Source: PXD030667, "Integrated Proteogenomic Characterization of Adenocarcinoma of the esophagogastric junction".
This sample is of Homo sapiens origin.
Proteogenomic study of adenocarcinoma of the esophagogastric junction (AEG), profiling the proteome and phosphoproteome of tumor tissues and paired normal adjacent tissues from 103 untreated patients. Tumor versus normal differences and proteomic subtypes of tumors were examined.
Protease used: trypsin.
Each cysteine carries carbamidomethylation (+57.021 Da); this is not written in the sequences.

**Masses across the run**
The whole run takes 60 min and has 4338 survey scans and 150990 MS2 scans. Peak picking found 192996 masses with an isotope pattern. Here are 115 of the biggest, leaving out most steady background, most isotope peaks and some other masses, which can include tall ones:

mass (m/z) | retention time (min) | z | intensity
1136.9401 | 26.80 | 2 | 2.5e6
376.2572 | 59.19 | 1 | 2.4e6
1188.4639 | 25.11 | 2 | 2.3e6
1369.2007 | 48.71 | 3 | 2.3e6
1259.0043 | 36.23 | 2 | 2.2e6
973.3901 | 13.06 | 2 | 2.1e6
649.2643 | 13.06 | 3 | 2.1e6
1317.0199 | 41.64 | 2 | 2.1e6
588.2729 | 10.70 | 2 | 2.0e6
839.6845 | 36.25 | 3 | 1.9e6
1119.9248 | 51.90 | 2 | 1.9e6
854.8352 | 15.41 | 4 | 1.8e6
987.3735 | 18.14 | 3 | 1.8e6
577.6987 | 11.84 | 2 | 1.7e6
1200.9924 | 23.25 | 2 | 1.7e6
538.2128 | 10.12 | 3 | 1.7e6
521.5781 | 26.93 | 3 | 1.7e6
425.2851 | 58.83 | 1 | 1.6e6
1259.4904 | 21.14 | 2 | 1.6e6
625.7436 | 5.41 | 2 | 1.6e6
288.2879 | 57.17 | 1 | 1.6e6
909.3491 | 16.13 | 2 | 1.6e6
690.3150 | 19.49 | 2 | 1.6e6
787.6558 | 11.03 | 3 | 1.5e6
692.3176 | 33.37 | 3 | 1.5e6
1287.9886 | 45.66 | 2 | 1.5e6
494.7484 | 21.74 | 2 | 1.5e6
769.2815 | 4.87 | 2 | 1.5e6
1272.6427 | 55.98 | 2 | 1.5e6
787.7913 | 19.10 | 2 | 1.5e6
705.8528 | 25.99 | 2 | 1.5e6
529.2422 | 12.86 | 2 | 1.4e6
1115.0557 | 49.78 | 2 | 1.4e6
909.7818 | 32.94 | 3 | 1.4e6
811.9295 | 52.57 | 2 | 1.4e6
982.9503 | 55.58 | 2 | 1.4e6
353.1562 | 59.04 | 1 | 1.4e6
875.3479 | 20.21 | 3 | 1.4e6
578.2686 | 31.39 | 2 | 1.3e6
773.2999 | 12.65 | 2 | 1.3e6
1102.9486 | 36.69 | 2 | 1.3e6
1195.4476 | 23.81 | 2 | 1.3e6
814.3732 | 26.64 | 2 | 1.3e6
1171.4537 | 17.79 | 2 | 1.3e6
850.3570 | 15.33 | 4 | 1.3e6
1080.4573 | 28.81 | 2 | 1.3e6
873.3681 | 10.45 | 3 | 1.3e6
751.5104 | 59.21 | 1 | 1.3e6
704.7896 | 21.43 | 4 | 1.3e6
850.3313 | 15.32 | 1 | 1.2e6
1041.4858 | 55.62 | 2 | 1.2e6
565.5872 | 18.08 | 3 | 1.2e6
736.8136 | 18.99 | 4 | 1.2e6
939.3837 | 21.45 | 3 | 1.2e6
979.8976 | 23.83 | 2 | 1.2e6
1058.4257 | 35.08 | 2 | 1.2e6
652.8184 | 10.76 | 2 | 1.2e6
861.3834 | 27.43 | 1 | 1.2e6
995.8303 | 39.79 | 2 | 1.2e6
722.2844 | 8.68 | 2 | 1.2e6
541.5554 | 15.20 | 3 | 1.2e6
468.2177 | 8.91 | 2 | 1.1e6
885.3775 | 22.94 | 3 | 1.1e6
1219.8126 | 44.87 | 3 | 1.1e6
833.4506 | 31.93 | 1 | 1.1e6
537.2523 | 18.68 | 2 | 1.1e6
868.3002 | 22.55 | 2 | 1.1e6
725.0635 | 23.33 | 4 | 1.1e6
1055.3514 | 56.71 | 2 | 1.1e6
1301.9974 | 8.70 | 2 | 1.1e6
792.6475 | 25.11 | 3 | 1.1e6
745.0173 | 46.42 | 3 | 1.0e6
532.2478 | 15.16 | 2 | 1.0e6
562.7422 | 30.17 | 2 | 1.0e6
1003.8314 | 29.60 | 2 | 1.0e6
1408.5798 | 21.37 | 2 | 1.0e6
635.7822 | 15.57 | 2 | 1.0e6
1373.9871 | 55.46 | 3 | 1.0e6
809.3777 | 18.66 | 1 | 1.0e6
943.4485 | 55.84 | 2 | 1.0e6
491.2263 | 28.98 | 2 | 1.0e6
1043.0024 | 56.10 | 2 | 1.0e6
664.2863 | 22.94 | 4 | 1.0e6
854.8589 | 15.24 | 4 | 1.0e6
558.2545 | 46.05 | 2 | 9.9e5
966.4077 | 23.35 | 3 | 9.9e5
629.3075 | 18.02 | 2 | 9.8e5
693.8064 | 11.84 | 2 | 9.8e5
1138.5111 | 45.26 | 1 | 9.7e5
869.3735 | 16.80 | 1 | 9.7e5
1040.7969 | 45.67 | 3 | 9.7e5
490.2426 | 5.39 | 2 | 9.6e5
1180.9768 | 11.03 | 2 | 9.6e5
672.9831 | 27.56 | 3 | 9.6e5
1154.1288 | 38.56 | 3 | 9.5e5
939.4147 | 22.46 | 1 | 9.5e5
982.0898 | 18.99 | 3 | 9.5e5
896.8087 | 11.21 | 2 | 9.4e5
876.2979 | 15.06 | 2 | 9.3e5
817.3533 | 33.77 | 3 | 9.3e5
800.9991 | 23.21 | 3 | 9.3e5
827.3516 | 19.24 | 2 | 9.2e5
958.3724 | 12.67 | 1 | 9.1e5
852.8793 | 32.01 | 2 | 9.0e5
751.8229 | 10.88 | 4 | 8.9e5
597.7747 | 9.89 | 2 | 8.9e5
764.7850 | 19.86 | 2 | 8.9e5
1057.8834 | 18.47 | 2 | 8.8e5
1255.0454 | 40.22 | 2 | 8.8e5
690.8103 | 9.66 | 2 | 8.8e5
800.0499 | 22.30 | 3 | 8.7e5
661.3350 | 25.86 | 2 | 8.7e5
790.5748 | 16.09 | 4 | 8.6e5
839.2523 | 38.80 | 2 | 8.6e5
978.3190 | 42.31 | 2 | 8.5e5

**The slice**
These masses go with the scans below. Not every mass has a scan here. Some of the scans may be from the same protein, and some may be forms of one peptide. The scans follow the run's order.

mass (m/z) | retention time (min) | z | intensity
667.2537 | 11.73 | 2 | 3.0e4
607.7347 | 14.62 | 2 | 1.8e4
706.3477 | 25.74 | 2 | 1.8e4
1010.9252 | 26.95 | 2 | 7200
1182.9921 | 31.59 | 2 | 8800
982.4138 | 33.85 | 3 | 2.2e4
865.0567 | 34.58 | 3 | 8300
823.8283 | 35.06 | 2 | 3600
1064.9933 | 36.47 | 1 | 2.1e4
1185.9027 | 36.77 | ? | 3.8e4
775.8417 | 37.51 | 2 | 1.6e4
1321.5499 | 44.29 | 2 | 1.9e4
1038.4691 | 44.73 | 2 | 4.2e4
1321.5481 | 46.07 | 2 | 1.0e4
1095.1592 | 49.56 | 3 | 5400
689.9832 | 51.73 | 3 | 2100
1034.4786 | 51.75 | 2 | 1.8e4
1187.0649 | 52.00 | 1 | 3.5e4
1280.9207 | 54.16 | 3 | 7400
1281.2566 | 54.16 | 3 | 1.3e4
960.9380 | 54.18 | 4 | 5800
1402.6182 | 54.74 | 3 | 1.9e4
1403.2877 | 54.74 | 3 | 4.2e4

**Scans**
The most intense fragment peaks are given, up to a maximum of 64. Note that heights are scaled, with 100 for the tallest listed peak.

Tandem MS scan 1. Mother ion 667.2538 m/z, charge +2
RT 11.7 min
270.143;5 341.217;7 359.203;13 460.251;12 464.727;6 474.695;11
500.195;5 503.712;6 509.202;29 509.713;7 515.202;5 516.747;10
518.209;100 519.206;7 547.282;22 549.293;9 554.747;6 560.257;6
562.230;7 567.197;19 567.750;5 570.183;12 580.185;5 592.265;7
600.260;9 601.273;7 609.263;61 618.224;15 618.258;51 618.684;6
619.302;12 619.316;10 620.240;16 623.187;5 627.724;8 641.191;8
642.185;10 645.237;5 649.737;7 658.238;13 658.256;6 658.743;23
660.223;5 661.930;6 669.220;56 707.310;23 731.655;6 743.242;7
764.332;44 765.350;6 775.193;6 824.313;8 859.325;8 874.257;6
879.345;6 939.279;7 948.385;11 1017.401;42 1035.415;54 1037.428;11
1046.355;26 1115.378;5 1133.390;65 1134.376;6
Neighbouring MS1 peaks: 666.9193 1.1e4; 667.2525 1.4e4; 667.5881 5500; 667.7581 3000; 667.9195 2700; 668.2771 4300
Peptide matches: {"TVSS(+79.97)DGCSTPSR": "98%"}
Protein: TP53-binding protein 1 (TP53BP1, Q12888)
Peak annotations:
y3 +PSR: 359.203
y4 +T: 460.251
y5 +S: 547.282
y6 +C: 707.310
y7 +G: 764.332
y9 +S(+79.97)D: 1046.355
y10 +S: 1133.390
y10^2+: 567.197
b5: 570.183
b8 +GCS: 874.257
y9-H3PO4: 948.385
y9-H3PO4^2+: 474.695
y10-H3PO4: 1035.415
y10-H2O: 1115.378
y10-H3PO4^2+: 518.209
y11-H3PO4^2+: 567.750
b3-H2O: 270.143
precursor-H2O^2+: 658.256
precursor-NH3^2+: 658.743

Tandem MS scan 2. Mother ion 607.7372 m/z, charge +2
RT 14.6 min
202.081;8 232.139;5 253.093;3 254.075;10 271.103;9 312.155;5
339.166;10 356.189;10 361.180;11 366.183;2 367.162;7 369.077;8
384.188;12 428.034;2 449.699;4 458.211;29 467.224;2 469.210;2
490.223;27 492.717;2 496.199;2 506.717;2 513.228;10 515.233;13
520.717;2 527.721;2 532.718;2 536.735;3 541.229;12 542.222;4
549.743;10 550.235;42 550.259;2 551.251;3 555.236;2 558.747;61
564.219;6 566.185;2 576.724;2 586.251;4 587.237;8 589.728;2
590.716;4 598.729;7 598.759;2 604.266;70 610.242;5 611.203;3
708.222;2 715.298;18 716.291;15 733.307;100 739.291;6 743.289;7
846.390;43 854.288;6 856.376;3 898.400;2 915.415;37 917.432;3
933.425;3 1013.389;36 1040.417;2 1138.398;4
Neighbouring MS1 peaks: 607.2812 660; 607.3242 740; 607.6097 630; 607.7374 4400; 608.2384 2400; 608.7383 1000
Peptide matches: {"SNS(+79.97)LENEEGR": "99%"}
Protein: Trafficking protein particle complex subunit 8 (TRAPPC8, Q9Y2L5)
Peak annotations:
y2 +GR: 232.139
y3 +E: 361.180
y4 +E: 490.223
y5 +N: 604.266
y6 +E: 733.307
y6^2+: 367.162
y7 +L: 846.390
y8 +S(+79.97): 1013.389
y9^2+ +N: 564.219
b2 +SN: 202.081
b3 +S(+79.97): 369.077
b5 +LE: 611.203
b7 +NE: 854.288
y5-H2O: 586.251
y5-NH3: 587.237
y6-H2O: 715.298
y8-H3PO4: 915.415
y8-H3PO4^2+: 458.211
y9-H3PO4^2+: 515.233
b3-H3PO4: 271.103
b4-H3PO4: 384.188
b5-H3PO4: 513.228
b6-NH3: 708.222
precursor-H3PO4^2+: 558.747
precursor-H2O^2+: 598.729

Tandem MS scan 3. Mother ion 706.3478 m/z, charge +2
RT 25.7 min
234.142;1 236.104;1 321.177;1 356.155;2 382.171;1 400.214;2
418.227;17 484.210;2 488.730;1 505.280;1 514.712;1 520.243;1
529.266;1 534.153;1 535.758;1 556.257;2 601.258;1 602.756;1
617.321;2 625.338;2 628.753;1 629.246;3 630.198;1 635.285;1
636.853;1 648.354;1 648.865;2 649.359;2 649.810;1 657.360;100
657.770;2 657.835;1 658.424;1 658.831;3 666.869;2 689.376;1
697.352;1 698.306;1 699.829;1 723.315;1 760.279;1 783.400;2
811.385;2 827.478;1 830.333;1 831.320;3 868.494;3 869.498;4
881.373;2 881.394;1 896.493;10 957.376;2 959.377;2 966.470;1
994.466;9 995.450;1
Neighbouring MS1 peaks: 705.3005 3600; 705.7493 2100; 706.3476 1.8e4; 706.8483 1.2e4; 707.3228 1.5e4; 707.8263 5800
Peptide matches: {"S(+79.97)RTNLATGIPSSK": "55%", "SRT(+79.97)NLATGIPSSK": "20%"}
Too few site-determining ions to place the modification firmly.
Protein: Transmembrane protein 230 (TMEM230, Q96A57), if the peptide is right
Peak annotations (top candidate):
y2 +SK: 234.142
y3 +S: 321.177
y4 +P: 418.227
y7 +TGI: 689.376
b6: 723.315
b8 +TG: 881.394
b9 +I: 994.466
y4-H2O: 400.214
b6-H3PO4: 625.338
b8-H3PO4: 783.400
b9-H3PO4: 896.493
b9-H2O^2+: 488.730
a9: 966.470
precursor-H3PO4^2+: 657.360
precursor-H2O^2+: 697.352

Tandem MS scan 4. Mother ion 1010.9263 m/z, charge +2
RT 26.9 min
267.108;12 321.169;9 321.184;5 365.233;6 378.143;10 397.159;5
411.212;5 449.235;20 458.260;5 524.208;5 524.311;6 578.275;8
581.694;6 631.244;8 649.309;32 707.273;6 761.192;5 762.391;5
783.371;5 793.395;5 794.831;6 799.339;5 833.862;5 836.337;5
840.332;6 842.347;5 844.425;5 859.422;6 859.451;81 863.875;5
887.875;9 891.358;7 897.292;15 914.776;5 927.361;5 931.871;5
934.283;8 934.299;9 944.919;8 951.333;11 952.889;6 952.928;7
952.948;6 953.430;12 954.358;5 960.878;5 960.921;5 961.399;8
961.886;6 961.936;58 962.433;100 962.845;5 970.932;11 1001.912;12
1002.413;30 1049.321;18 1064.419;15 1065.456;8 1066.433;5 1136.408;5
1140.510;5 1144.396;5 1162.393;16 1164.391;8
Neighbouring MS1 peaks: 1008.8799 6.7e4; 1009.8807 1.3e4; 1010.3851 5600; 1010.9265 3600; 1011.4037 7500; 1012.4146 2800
Peptide matches: {"HEEQS(+79.97)NEDIPIAEQSSK": "99%"}
Protein: TP53-binding protein 1 (TP53BP1, Q12888)
Peak annotations:
y4: 449.235
y5 +E: 578.275
y6 +A: 649.309
y7 +I: 762.391
y8 +P: 859.451
b2 +HE: 267.108
b4 +EQ: 524.208
b7 +S(+79.97)NE: 934.299
b8 +D: 1049.321
b9 +I: 1162.393
b3-H2O: 378.143
b6-H3PO4: 707.273
b8-H3PO4: 951.333
b9-H3PO4: 1064.419
b9-H2O: 1144.396
precursor-H3PO4^2+: 961.936
precursor-H2O^2+: 1001.912
precursor-NH3^2+: 1002.413
precursor-H3PO4^2+ isotope: 962.433

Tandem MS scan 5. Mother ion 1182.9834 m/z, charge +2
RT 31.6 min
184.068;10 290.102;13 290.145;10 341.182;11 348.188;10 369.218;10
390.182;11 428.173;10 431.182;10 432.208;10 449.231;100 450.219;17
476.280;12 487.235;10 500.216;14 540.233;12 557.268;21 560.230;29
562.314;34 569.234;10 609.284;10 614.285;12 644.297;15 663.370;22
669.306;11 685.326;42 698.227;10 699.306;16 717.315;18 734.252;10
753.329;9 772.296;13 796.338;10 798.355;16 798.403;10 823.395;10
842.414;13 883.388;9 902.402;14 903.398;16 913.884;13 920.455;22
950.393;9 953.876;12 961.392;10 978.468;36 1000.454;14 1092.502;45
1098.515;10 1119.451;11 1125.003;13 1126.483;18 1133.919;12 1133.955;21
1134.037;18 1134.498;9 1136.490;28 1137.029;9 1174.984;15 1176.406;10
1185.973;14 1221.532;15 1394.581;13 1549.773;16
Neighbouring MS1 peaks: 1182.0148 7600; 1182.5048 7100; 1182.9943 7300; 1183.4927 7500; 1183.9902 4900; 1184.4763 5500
Peptide matches: {"NSIQNQES(+79.97)YEDGPCTITSNK": "98%"}
Protein: Trafficking protein particle complex subunit 8 (TRAPPC8, Q9Y2L5)
Peak annotations:
y3 +SNK: 348.188
y4 +T: 449.231
y5 +I: 562.314
y6 +T: 663.370
y7 +C: 823.395
y8 +P: 920.455
y10 +DG: 1092.502
y11 +E: 1221.532
b5: 557.268
b6 +Q: 685.326
y4-NH3: 432.208
b2-H2O: 184.068
b5-NH3: 540.233
b8-H3PO4: 883.388

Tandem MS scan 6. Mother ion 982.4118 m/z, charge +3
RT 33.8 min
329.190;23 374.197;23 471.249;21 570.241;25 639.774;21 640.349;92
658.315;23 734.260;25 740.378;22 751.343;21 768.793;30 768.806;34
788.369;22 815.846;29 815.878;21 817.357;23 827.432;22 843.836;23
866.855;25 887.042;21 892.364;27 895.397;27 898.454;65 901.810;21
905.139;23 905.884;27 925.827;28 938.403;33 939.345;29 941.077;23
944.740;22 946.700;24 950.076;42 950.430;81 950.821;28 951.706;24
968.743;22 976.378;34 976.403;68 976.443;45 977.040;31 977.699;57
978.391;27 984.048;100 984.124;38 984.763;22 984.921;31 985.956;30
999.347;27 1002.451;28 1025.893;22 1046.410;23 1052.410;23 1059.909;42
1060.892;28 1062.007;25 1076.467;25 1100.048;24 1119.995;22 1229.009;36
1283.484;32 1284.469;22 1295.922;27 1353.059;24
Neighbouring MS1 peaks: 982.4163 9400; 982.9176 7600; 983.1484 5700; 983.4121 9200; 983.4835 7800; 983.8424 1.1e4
Peptide matches: {"TVSSDGCST(+79.97)PSREEGGCSLASTPATTLH": "65%", "TVSSDGCS(+79.97)TPSREEGGCSLASTPATTLH": "5%"}
Too few site-determining ions to place the modification firmly.
Protein: TP53-binding protein 1 (TP53BP1, Q12888), if the peptide is right
Peak annotations (top candidate):
y4: 471.249
y7 +TPA: 740.378
y8 +S: 827.432
y9 +A: 898.454
y13^2+: 658.315
y15^2+ +EG: 751.343
y16^2+ +E: 815.878
y19^2+ +PSR: 985.956
y20^2+ +T(+79.97): 1076.467
y21^2+ +S: 1119.995
b20^2+: 1059.909
b24-H2O^2+: 1229.009
precursor-H2O^3+: 976.403

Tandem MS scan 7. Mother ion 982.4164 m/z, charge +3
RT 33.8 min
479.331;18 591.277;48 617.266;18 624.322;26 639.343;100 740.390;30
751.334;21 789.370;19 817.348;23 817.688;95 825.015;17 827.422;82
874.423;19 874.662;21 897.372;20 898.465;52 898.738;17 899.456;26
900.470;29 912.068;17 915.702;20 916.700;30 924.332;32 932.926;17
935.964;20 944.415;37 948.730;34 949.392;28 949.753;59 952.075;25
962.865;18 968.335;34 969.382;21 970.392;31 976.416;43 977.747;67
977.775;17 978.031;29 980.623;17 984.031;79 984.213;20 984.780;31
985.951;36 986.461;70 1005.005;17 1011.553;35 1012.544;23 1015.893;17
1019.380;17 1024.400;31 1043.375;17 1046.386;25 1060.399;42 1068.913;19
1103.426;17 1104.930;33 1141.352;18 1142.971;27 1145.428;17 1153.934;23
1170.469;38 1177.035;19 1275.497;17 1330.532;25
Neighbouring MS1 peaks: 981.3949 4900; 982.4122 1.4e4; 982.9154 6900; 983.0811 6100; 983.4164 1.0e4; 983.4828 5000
Peptide matches: {"TVSSDGCST(+79.97)PSREEGGCSLASTPATTLH": "25%", "TVSS(+79.97)DGCSTPSREEGGCSLASTPATTLH": "20%", "TVSSDGCS(+79.97)TPSREEGGCSLASTPATTLH": "15%", "TVS(+79.97)SDGCSTPSREEGGCSLASTPATTLH": "15%"}
Too few site-determining ions to place the modification firmly.
Protein: TP53-binding protein 1 (TP53BP1, Q12888), if the peptide is right
Peak annotations (top candidate):
y6: 639.343
y7 +T: 740.390
y8 +S: 827.422
y9 +A: 898.465
y10 +L: 1011.553
y19^2+: 985.951
y26^3+: 915.702
y27^3+ +V: 948.730
b17^2+: 924.332
b19^2+ +SL: 1024.400
b21^2+ +AS: 1103.426
b22^2+ +T: 1153.934
b19-NH3^2+: 1015.893
b22-NH3^2+: 1145.428
b26-NH3^2+: 1330.532
precursor-H3PO4^3+: 949.753
precursor-H2O^3+: 976.416
y19^2+ isotope: 986.461

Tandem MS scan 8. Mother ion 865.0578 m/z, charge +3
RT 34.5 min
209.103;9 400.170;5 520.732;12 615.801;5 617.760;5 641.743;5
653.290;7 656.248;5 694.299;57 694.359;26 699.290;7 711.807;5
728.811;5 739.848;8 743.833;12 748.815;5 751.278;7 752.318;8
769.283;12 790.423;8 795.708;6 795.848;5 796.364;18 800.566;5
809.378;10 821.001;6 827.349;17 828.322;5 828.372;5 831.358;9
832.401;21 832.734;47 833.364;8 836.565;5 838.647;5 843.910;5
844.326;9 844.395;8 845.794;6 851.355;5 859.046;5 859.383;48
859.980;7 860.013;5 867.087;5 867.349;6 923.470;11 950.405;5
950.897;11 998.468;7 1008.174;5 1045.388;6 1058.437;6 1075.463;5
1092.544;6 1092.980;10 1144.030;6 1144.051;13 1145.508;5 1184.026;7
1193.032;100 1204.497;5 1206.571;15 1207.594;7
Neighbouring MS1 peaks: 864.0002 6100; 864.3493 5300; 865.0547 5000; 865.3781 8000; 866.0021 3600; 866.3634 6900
Peptide matches: {"AHPLQLEQSSDPSNS(+79.97)IDGPDHLR": "35%", "AHPLQLEQSSDPS(+79.97)NSIDGPDHLR": "25%"}
Too few site-determining ions to place the modification firmly.
Protein: Trafficking protein particle complex subunit 8 (TRAPPC8, Q9Y2L5), if the peptide is right
Peak annotations (top candidate):
y6: 694.359
y7 +D: 809.378
y12^2+: 694.299
y21^2+: 1193.032
b2 +AH: 209.103
b11: 1206.571
b17^2+: 950.405
y21-H3PO4^2+: 1144.051
y21-H2O^2+: 1184.026
b15-H2O^2+: 827.349
b16-H3PO4^2+: 843.910
precursor-H3PO4^3+: 832.401
precursor-H2O^3+: 859.046
precursor-NH3^3+: 859.383
precursor-H3PO4^3+ isotope: 832.734

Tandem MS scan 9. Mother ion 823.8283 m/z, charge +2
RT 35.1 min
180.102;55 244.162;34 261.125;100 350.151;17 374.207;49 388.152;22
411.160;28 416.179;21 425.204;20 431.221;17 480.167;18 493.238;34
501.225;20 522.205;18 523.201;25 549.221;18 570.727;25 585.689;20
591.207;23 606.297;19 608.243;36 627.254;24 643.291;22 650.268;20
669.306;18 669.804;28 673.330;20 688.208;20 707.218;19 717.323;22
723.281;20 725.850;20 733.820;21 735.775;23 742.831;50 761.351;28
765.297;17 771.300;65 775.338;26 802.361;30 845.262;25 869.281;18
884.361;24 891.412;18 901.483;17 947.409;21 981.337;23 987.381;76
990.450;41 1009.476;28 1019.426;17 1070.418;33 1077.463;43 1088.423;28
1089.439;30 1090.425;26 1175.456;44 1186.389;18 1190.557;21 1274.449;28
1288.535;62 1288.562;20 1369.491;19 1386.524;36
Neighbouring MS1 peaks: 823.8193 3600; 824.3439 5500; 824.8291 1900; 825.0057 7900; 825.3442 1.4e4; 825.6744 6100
Peptide matches: {"LM(+15.99)LSTSEYS(+79.97)QS(+79.97)PK": "95%"}
Protein: TP53-binding protein 1 (TP53BP1, Q12888)
Peak annotations:
y2 +PK: 244.162
y3 +S(+79.97): 411.160
y6 +YS(+79.97)Q: 869.281
y9 +TSE: 1186.389
y11 +LS: 1386.524
b2 +LM(+15.99): 261.125
b3 +L: 374.207
y4-NH3: 522.205
y5-H3PO4: 608.243
y5-H2O: 688.208
y6-H3PO4: 771.300
y8-H3PO4: 987.381
y9-H3PO4: 1088.423
y10-H3PO4: 1175.456
y11-H3PO4: 1288.535
y11-NH3: 1369.491
b9-H2O: 1090.425

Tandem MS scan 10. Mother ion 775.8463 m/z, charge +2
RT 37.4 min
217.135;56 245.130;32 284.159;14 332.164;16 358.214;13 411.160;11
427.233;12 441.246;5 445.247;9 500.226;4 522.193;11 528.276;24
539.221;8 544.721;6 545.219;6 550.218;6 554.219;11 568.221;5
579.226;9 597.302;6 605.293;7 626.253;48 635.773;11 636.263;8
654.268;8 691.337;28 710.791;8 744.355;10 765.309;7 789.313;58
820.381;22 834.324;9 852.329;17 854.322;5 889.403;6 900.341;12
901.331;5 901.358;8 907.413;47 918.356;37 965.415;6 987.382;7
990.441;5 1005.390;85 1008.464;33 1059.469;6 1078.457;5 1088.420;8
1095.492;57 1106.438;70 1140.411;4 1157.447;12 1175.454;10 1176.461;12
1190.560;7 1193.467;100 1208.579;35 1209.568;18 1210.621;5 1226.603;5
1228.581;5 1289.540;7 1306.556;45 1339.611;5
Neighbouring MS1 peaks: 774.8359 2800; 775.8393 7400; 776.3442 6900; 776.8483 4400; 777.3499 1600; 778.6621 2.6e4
Peptide matches: {"LMLSTSEYSQS(+79.97)PK": "99%"}
Protein: TP53-binding protein 1 (TP53BP1, Q12888)
Peak annotations:
y3 +S(+79.97)PK: 411.160
y4 +Q: 539.221
y5 +S: 626.253
y6 +Y: 789.313
y7 +E: 918.356
y8 +S: 1005.390
y9 +T: 1106.438
y10 +S: 1193.467
y11 +L: 1306.556
b2 +LM: 245.130
b3 +L: 358.214
b4 +S: 445.247
y4-H3PO4: 441.246
y4-NH3: 522.193
y6-H3PO4: 691.337
y7-H3PO4: 820.381
y7-H2O: 900.341
y7-NH3: 901.331
y8-H2O: 987.382
y9-H3PO4: 1008.464
y9-H2O: 1088.420
y9-H2O^2+: 544.721
y10-H3PO4: 1095.492
y10-H2O: 1175.454
y11-H3PO4: 1208.579
y12-H3PO4: 1339.611
y12-NH3^2+: 710.791
b4-H2O: 427.233
b5-H2O: 528.276
b7-H2O: 744.355
b8-H2O: 907.413
a2: 217.135
MLS internal: 332.164
y9-H2O^2+ isotope: 545.219
y10-H2O isotope: 1176.461

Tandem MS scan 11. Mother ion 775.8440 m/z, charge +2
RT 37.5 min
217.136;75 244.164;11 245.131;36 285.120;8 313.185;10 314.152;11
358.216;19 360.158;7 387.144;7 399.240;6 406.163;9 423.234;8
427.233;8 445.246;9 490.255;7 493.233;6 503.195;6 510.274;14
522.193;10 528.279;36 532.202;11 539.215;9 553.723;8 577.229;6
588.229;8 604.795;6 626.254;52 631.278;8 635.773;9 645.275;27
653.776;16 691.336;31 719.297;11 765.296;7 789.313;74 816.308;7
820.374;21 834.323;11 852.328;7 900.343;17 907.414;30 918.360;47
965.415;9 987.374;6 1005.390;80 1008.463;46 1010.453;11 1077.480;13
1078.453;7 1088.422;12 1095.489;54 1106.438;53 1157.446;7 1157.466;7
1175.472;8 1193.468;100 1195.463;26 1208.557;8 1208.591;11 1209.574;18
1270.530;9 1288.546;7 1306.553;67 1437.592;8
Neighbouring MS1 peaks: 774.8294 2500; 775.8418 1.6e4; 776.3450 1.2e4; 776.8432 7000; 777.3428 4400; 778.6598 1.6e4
Same precursor as scan 10 and at about the same time. Shared peaks include that scan's y4, y5, y6, y7, y8, y9, y10 and y11.
Peptide matches: {"LMLSTSEYSQS(+79.97)PK": "99%"}
Protein: TP53-binding protein 1 (TP53BP1, Q12888)
Peak annotations:
y2 +PK: 244.164
y4 +QS(+79.97): 539.215
y5 +S: 626.254
y6 +Y: 789.313
y7 +E: 918.360
y8 +S: 1005.390
y8^2+: 503.195
y9 +T: 1106.438
y9^2+: 553.723
y10 +S: 1193.468
y11 +L: 1306.553
y11^2+: 653.776
y12 +M: 1437.592
y12^2+: 719.297
b2 +LM: 245.131
b3 +L: 358.216
b4 +S: 445.246
y3-H3PO4: 313.185
y4-NH3: 522.193
y6-H3PO4: 691.336
y7-H3PO4: 820.374
y7-H2O: 900.343
y8-H2O: 987.374
y9-H3PO4: 1008.463
y9-H2O: 1088.422
y10-H3PO4: 1095.489
y10-H2O: 1175.472
y10-H2O^2+: 588.229
y11-H3PO4: 1208.591
y11-H2O: 1288.546
y11-H3PO4^2+: 604.795
y11-NH3^2+: 645.275
b4-H2O: 427.233
b5-H2O: 528.279
b8-H2O: 907.414
a2: 217.136

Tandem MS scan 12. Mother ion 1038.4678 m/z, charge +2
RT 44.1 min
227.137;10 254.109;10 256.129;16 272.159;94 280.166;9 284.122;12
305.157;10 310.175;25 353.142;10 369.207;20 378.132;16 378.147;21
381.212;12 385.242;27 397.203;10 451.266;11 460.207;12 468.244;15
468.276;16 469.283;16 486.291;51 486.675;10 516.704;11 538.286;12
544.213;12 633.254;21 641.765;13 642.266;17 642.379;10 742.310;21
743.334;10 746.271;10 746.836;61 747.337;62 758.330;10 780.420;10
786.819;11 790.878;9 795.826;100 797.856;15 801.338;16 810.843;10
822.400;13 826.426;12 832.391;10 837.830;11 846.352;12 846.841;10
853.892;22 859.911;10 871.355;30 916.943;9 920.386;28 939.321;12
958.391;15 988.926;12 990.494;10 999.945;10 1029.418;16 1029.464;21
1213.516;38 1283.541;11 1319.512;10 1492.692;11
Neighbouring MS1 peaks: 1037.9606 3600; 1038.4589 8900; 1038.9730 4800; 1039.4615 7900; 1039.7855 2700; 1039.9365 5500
Peptide matches: {"TAVLTPLS(+79.97)PSASENCSAYK": "99%"}
Protein: Trafficking protein particle complex subunit 8 (TRAPPC8, Q9Y2L5)
Peak annotations:
y2 +YK: 310.175
y3 +A: 381.212
y4 +S: 468.244
y6 +NC: 742.310
y7 +E: 871.355
y8 +S: 958.391
y9 +A: 1029.418
y11 +PS: 1213.516
y14^2+ +PLS(+79.97): 795.826
y15^2+ +T: 846.352
b3 +TAV: 272.159
b4 +L: 385.242
b5 +T: 486.291
y12-H3PO4^2+: 641.765
y14-H3PO4^2+: 746.836
y14-H2O^2+: 786.819
y15-NH3^2+: 837.830
b5-H2O: 468.276
precursor-H2O^2+: 1029.464
PSA internal: 256.129
y12-H3PO4^2+ isotope: 642.266
y14-H3PO4^2+ isotope: 747.337

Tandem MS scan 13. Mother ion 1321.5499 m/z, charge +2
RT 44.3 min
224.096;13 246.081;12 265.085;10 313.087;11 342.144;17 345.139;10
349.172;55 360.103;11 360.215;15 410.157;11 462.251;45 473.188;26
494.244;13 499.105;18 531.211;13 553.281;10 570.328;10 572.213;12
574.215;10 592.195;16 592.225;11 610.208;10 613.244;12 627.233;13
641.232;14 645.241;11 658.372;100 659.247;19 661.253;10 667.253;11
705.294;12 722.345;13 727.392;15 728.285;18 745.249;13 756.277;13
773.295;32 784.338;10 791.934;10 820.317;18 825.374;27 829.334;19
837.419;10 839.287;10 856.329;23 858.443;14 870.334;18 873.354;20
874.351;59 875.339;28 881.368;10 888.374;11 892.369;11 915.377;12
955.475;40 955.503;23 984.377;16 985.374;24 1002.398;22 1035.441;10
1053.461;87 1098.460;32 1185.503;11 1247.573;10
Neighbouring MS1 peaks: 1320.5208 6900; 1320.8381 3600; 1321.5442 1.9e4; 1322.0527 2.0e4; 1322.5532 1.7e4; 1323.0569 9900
Peptide matches: {"IDEDGENTQIEDT(+79.97)EPMSPVLN(+0.98)SK": "25%"}
Protein: TP53-binding protein 1 (TP53BP1, Q12888), if the peptide is right
Peak annotations:
y3 +N(+0.98)SK: 349.172
y4 +L: 462.251
y6 +PV: 658.372
b4: 473.188
b6 +GE: 659.247
b7 +N: 773.295
b8 +T: 874.351
b9 +Q: 1002.398
y7-H2O: 727.392
y8-H2O: 858.443
y9-H2O: 955.503
b6-H2O: 641.232
b7-NH3: 756.277
b8-H2O: 856.329
b9-H2O: 984.377
b9-NH3: 985.374
b10-NH3: 1098.460
ENT internal: 345.139
DED internal: 360.103

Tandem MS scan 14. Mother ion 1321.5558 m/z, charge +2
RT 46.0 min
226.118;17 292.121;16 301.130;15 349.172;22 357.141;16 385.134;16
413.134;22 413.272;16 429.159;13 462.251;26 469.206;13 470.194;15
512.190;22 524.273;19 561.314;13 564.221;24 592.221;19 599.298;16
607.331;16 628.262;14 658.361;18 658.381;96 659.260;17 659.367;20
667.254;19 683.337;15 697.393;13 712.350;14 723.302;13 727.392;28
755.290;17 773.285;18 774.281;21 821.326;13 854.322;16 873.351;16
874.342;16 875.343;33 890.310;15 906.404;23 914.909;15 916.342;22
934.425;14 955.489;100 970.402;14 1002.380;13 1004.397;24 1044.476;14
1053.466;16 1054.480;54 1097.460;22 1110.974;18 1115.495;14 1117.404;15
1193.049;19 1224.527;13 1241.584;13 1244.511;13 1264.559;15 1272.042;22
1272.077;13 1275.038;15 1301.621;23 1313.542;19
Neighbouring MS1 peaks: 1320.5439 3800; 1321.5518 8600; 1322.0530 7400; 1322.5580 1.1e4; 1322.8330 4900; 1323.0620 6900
Peptide matches: unassigned

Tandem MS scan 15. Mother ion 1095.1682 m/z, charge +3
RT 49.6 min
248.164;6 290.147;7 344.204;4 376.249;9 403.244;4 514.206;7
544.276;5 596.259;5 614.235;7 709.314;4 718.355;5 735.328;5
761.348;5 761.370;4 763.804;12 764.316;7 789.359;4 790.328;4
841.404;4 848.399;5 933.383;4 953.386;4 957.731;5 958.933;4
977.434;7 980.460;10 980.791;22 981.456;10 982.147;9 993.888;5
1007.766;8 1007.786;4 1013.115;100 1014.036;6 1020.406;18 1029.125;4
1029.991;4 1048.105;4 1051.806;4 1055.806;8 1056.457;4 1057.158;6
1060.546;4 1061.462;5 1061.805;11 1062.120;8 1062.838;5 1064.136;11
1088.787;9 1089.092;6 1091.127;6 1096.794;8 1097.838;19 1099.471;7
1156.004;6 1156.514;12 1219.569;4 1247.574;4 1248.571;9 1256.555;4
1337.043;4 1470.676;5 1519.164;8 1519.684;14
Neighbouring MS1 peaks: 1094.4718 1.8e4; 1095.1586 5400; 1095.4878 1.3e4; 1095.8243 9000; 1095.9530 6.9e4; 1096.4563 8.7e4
Peptide matches: {"FVPAENDSILMNPAQDGEVQLS(+79.97)QNDDKTK": "90%"}
Protein: TP53-binding protein 1 (TP53BP1, Q12888)
Peak annotations:
y2 +TK: 248.164
y3 +K: 376.249
y7: 848.399
y10 +QLS(+79.97): 1256.555
y19^2+: 1099.471
y20^2+ +L: 1156.004
y26^2+: 1470.676
y27^2+ +P: 1519.164
y27^3+: 1013.115
b5: 544.276
y22-NH3^2+: 1247.574
y20^2+ isotope: 1156.514

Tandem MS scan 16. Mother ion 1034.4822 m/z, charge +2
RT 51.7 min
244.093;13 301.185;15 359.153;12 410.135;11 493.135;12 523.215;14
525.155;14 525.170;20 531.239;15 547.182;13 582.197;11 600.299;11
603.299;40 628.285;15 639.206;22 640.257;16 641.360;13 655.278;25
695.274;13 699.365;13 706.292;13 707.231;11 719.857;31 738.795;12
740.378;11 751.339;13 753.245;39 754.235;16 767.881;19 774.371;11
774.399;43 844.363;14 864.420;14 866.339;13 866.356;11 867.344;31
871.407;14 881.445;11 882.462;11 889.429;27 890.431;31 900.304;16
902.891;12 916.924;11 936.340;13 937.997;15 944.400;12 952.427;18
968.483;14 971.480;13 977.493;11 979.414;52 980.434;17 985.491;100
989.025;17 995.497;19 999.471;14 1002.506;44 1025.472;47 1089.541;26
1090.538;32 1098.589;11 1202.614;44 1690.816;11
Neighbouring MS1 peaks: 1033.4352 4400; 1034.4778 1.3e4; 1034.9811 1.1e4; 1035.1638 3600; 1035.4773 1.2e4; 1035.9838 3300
Peptide matches: {"KNS(+79.97)DNNLLSLDGLDNEVK": "99%"}
Protein: Trafficking protein particle complex subunit 8 (TRAPPC8, Q9Y2L5)
Peak annotations:
y7: 774.399
y8 +D: 889.429
y9 +L: 1002.506
y10 +S: 1089.541
y11 +L: 1202.614
b4: 525.170
b5 +N: 639.206
b6 +N: 753.245
b7 +L: 866.339
b8 +L: 979.414
y6-H2O: 699.365
y8-H2O: 871.407
y16-H3PO4^2+: 864.420
b6-H3PO4: 655.278
b8-H3PO4: 881.445
b9-H3PO4: 968.483
b16-H2O^2+: 902.891
b17-H2O^2+: 952.427
precursor-H3PO4^2+: 985.491
precursor-H2O^2+: 1025.472
NE internal: 244.093
y10 isotope: 1090.538

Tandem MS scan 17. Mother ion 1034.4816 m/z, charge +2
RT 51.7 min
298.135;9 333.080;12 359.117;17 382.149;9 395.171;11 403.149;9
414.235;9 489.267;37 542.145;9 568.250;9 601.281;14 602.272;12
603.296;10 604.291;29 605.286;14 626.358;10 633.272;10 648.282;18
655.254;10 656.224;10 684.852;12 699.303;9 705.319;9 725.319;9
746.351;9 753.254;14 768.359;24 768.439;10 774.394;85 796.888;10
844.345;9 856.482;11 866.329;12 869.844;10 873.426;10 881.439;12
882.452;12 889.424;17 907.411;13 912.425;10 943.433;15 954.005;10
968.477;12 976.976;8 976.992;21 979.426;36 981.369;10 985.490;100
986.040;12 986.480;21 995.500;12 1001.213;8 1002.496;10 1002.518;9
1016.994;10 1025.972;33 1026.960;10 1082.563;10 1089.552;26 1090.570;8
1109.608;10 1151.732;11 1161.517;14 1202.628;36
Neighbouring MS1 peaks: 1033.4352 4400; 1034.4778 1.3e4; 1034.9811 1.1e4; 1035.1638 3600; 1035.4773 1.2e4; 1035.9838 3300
Same precursor as scan 16 and at about the same time. Recurring here: scan 16's b6, b7, b8, y7, y8, y9, y10 and y11.
Peptide matches: {"KNS(+79.97)DNNLLSLDGLDNEVK": "99%"}
Protein: Trafficking protein particle complex subunit 8 (TRAPPC8, Q9Y2L5)
Peak annotations:
y4: 489.267
y5 +D: 604.291
y7 +GL: 774.394
y8 +D: 889.424
y9 +L: 1002.518
y10 +S: 1089.552
y11 +L: 1202.628
b6: 753.254
b7 +L: 866.329
b8 +L: 979.426
b7-H3PO4: 768.359
b8-H3PO4: 881.439
b9-H3PO4: 968.477
b10-H2O: 1161.517
b17-H3PO4^2+: 912.425
a3: 382.149
precursor-H3PO4^2+: 985.490
precursor-NH3^2+: 1025.972
DNE internal: 359.117

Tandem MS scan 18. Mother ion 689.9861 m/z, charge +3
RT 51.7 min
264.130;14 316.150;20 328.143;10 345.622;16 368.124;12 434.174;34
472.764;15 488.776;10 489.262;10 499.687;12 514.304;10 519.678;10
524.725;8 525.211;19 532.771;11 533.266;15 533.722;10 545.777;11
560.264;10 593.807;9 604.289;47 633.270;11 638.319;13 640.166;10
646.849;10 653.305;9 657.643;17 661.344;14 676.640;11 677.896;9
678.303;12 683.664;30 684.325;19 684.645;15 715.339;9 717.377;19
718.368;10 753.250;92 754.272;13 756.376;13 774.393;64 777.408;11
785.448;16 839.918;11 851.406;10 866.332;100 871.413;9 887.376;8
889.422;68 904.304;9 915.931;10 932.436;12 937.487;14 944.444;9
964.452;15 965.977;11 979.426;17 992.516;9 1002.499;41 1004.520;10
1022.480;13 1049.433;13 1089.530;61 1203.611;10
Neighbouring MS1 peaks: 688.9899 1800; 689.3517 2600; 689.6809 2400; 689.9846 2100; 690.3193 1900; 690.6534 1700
The same neutral mass as scan 17, at another charge and at about the same time. The peaks in common include scan 17's b7, b8, y4, y5, y7, y8, y9 and y10.
Peptide matches: {"KNS(+79.97)DNNLLSLDGLDNEVK": "99%"}
Protein: Trafficking protein particle complex subunit 8 (TRAPPC8, Q9Y2L5)
Peak annotations:
y4: 489.262
y5 +D: 604.289
y6 +L: 717.377
y7 +G: 774.393
y8 +D: 889.422
y9 +L: 1002.499
y10 +S: 1089.530
b6: 753.250
b7 +L: 866.332
b8 +L: 979.426
b9^2+ +S: 533.722
y7-H2O: 756.376
y8-H2O: 871.413
b6-H3PO4^2+: 328.143
b6-H2O^2+: 368.124
b9-NH3: 1049.433
b9-H2O^2+: 524.725
b9-NH3^2+: 525.211
SLD internal: 316.150

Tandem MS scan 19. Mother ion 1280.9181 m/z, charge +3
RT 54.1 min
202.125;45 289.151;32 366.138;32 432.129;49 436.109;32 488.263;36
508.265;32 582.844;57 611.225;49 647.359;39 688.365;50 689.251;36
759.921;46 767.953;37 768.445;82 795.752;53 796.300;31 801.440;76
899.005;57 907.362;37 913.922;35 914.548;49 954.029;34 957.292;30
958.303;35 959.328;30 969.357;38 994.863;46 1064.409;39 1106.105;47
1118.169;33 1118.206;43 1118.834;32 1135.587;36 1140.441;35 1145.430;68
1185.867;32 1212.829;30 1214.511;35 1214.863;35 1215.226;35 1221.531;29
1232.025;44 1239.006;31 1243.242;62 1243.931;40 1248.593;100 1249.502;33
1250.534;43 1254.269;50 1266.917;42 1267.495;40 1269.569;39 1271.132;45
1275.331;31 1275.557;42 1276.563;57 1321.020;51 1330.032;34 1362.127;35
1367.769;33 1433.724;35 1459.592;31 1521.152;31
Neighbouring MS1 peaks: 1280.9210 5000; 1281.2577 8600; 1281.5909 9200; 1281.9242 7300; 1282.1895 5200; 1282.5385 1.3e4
Peptide matches: {"T(+79.97)VSSDGCSTPSREEGGCSLASTPATTLHLLQLSGQR": "25%", "TVSS(+79.97)DGCSTPSREEGGCSLASTPATTLHLLQLSGQR": "15%", "TVS(+79.97)SDGCSTPSREEGGCSLASTPATTLHLLQLSGQR": "10%", "TVSSDGCST(+79.97)PSREEGGCSLASTPATTLHLLQLSGQR": "5%"}
Too few site-determining ions to place the modification firmly.
Protein: TP53-binding protein 1 (TP53BP1, Q12888), if the peptide is right
Peak annotations (top candidate):
y6: 688.365
y8 +LL: 914.548
y10^2+ +LH: 582.844
y14^2+: 767.953
y18^2+: 954.029
y27^2+: 1433.724
b7-H3PO4: 689.251
b9-H2O: 957.292
b18-NH3^2+: 959.328
b22-NH3^2+: 1145.430
b26-H2O^2+: 1330.032
b9-H2O isotope: 958.303

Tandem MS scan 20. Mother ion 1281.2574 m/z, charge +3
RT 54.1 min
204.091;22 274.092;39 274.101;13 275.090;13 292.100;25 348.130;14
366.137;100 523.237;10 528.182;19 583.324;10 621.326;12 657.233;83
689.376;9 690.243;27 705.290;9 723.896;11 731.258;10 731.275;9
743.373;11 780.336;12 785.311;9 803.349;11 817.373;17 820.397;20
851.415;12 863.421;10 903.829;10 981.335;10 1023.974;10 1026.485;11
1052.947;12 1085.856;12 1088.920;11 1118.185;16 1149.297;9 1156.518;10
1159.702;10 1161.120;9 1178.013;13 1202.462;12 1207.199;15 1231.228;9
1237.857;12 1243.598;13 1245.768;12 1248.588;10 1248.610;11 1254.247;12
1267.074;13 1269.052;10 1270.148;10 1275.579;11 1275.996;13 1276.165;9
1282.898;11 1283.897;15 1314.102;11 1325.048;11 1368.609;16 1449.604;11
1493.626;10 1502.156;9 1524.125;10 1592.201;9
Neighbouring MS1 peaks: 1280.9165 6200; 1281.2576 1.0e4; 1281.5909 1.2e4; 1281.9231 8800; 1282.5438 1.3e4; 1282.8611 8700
Peptide matches: no reliable match

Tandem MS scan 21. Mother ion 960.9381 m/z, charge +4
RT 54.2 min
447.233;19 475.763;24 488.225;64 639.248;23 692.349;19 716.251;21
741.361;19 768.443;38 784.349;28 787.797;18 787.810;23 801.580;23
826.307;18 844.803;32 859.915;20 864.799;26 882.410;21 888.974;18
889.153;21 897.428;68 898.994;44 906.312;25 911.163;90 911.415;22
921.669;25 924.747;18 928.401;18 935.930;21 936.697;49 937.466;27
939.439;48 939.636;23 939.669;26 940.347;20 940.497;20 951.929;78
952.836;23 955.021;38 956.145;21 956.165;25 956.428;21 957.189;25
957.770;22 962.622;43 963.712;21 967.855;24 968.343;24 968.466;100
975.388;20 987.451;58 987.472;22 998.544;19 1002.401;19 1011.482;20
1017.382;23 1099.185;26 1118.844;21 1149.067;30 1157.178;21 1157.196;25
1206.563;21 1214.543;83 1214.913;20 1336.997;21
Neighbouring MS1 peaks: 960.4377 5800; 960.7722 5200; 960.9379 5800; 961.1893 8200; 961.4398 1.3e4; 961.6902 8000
Peptide matches: {"TVSSDGCST(+79.97)PSREEGGCSLASTPATTLHLLQLSGQR": "10%", "TVSS(+79.97)DGCSTPSREEGGCSLASTPATTLHLLQLSGQR": "5%", "TVS(+79.97)SDGCSTPSREEGGCSLASTPATTLHLLQLSGQR": "5%", "TVSSDGCS(+79.97)TPSREEGGCSLASTPATTLHLLQLSGQR": "5%"}
Too few site-determining ions to place the modification firmly.
Protein: TP53-binding protein 1 (TP53BP1, Q12888), if the peptide is right
Peak annotations (top candidate):
y4: 447.233
y27^3+: 956.145
y33^4+: 889.153
b18^2+: 967.855
y17-NH3^2+: 888.974
b19-H3PO4^2+: 975.388
precursor-H2O^4+: 956.428

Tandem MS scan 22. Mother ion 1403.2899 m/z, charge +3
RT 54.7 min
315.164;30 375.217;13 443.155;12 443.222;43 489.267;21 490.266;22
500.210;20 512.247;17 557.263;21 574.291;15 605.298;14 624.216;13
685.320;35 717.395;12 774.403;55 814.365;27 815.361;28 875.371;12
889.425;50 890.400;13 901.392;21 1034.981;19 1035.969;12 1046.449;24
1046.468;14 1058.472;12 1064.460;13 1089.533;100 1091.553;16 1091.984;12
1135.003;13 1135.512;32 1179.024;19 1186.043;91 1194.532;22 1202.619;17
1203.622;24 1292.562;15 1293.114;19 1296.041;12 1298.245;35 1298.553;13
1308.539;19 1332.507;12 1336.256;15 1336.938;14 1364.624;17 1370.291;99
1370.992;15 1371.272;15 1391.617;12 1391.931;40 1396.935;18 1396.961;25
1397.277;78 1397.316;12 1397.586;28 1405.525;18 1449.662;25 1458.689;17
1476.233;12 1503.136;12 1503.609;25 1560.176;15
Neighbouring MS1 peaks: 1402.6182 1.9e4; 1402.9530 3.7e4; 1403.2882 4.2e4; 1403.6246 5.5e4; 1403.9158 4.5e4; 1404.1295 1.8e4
Peptide matches: {"NSIQNQESYEDGPCTITSNKNS(+79.97)DNNLLSLDGLDNEVK via the M+2 peak": "35%", "NSIQNQESYEDGPCTITS(+79.97)NKNSDNNLLSLDGLDNEVK via the M+2 peak": "20%", "NSIQNQESYEDGPCTITS(+79.97)NKN(+0.98)SDNNLLSLDGLDNEVK via the M+1 peak": "5%", "NSIQNQESYEDGPCTIT(+79.97)SNKNSDNNLLSLDGLDNEVK via the M+2 peak": "5%"}
Protein: Trafficking protein particle complex subunit 8 (TRAPPC8, Q9Y2L5), if the peptide is right
Peak annotations (top candidate):
y3 +EVK: 375.217
y4 +N: 489.267
y7 +GLD: 774.403
y8 +D: 889.425
y10 +SL: 1089.533
y11 +L: 1202.619
y20^2+: 1135.003
y26^2+: 1449.662
b3 +NSI: 315.164
b4 +Q: 443.222
b5 +N: 557.263
b6 +Q: 685.320
b7 +E: 814.365
b8 +S: 901.392
b9 +Y: 1064.460
b11 +ED: 1308.539
b9-H2O: 1046.449
precursor-NH3^3+: 1396.935
QNQE internal: 500.210
b7 isotope: 815.361
y20^2+ isotope: 1135.512
y11 isotope: 1203.622
precursor-NH3^3+ isotope: 1397.277

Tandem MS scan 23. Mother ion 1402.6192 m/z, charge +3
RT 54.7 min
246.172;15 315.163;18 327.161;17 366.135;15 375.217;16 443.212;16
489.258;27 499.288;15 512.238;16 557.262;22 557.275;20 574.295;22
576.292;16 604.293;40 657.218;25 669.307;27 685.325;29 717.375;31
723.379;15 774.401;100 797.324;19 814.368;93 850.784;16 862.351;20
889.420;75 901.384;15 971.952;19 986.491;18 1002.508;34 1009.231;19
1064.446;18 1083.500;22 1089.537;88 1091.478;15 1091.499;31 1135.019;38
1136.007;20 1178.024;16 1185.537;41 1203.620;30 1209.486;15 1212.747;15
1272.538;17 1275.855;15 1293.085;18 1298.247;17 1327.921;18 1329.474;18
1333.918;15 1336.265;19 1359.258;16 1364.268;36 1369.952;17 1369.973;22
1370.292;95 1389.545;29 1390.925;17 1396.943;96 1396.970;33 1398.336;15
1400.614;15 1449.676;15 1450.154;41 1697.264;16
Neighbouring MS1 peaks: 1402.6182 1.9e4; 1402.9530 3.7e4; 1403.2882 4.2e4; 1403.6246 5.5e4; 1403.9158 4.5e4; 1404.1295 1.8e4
Compared with scan 16, the neutral mass is about 2137.89 Da heavier. The peaks in common include scan 16's y7, y8, y9 and y10.
Peptide matches: {"NSIQNQESYEDGPCTITSNKNS(+79.97)DNNLLSLDGLDNEVK": "80%", "NSIQNQESYEDGPCTITS(+79.97)NKNSDNNLLSLDGLDNEVK": "10%"}
Too few site-determining ions to place the modification firmly.
Protein: Trafficking protein particle complex subunit 8 (TRAPPC8, Q9Y2L5)
Peak annotations (top candidate):
y3 +EVK: 375.217
y4 +N: 489.258
y5 +D: 604.293
y6 +L: 717.375
y7 +G: 774.401
y8 +D: 889.420
y9 +L: 1002.508
y10 +S: 1089.537
y19^2+: 1091.499
y20^2+ +S: 1135.019
y21^2+ +T: 1185.537
y26^2+: 1449.676
b3 +NSI: 315.163
b5 +QN: 557.262
b6 +Q: 685.325
b7 +E: 814.368
b8 +S: 901.384
b9 +Y: 1064.446
b7-NH3: 797.324
precursor-H3PO4^3+: 1369.952
precursor-NH3^3+: 1396.943

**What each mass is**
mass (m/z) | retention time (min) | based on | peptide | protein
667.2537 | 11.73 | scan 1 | TVSS(+79.97)DGCSTPSR | TP53BP1
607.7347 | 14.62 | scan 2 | SNS(+79.97)LENEEGR | TRAPPC8
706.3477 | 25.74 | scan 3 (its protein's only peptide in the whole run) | S(+79.97)RTNLATGIPSSK (uncertain) | TMEM230, if the peptide is right (rests on one peptide)
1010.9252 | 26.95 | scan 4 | HEEQS(+79.97)NEDIPIAEQSSK | TP53BP1
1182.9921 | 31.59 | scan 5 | NSIQNQES(+79.97)YEDGPCTITSNK | TRAPPC8
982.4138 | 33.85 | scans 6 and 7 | TVSSDGCST(+79.97)PSREEGGCSLASTPATTLH (uncertain) | TP53BP1, if the peptide is right
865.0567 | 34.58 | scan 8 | AHPLQLEQSSDPSNS(+79.97)IDGPDHLR (only a guess) | TRAPPC8, if the peptide is right
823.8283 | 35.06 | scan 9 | LM(+15.99)LSTSEYS(+79.97)QS(+79.97)PK | TP53BP1
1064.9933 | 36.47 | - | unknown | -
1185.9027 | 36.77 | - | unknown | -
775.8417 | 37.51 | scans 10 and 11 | LMLSTSEYSQS(+79.97)PK | TP53BP1
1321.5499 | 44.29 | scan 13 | IDEDGENTQIEDT(+79.97)EPMSPVLN(+0.98)SK (only a guess) | TP53BP1, if the peptide is right
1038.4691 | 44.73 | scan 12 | TAVLTPLS(+79.97)PSASENCSAYK | TRAPPC8
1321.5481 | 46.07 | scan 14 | unknown | -
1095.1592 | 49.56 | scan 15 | FVPAENDSILMNPAQDGEVQLS(+79.97)QNDDKTK | TP53BP1
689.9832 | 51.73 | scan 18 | KNS(+79.97)DNNLLSLDGLDNEVK | TRAPPC8
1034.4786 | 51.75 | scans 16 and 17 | KNS(+79.97)DNNLLSLDGLDNEVK | TRAPPC8
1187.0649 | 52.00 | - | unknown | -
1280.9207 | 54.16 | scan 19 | T(+79.97)VSSDGCSTPSREEGGCSLASTPATTLHLLQLSGQR (only a guess) | TP53BP1, if the peptide is right
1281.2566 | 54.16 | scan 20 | unknown | -
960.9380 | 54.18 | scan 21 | TVSSDGCST(+79.97)PSREEGGCSLASTPATTLHLLQLSGQR (only a guess) | TP53BP1, if the peptide is right
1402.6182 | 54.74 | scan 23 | NSIQNQESYEDGPCTITSNKNS(+79.97)DNNLLSLDGLDNEVK (site uncertain) | TRAPPC8
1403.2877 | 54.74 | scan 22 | NSIQNQESYEDGPCTITSNKNS(+79.97)DNNLLSLDGLDNEVK via the M+2 peak (only a guess) | TRAPPC8, if the peptide is right

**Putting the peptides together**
- Scans 1, 4, 9, 10, 11 and 15: 4 peptides of TP53-binding protein 1 (TP53BP1, Q12888). These scans cover residues 218-234, 313-324, 515-527 and 559-587 of its 1972 residues. Scans 6, 7, 13, 19 and 21 may belong here too.
- Scans 2, 5, 12, 16, 17, 18 and 23: 5 peptides of Trafficking protein particle complex subunit 8 (TRAPPC8, Q9Y2L5). These scans cover residues 252-288, 964-982 and 1088-1097 of its 1435 residues. Scans 8 and 22 may belong here too.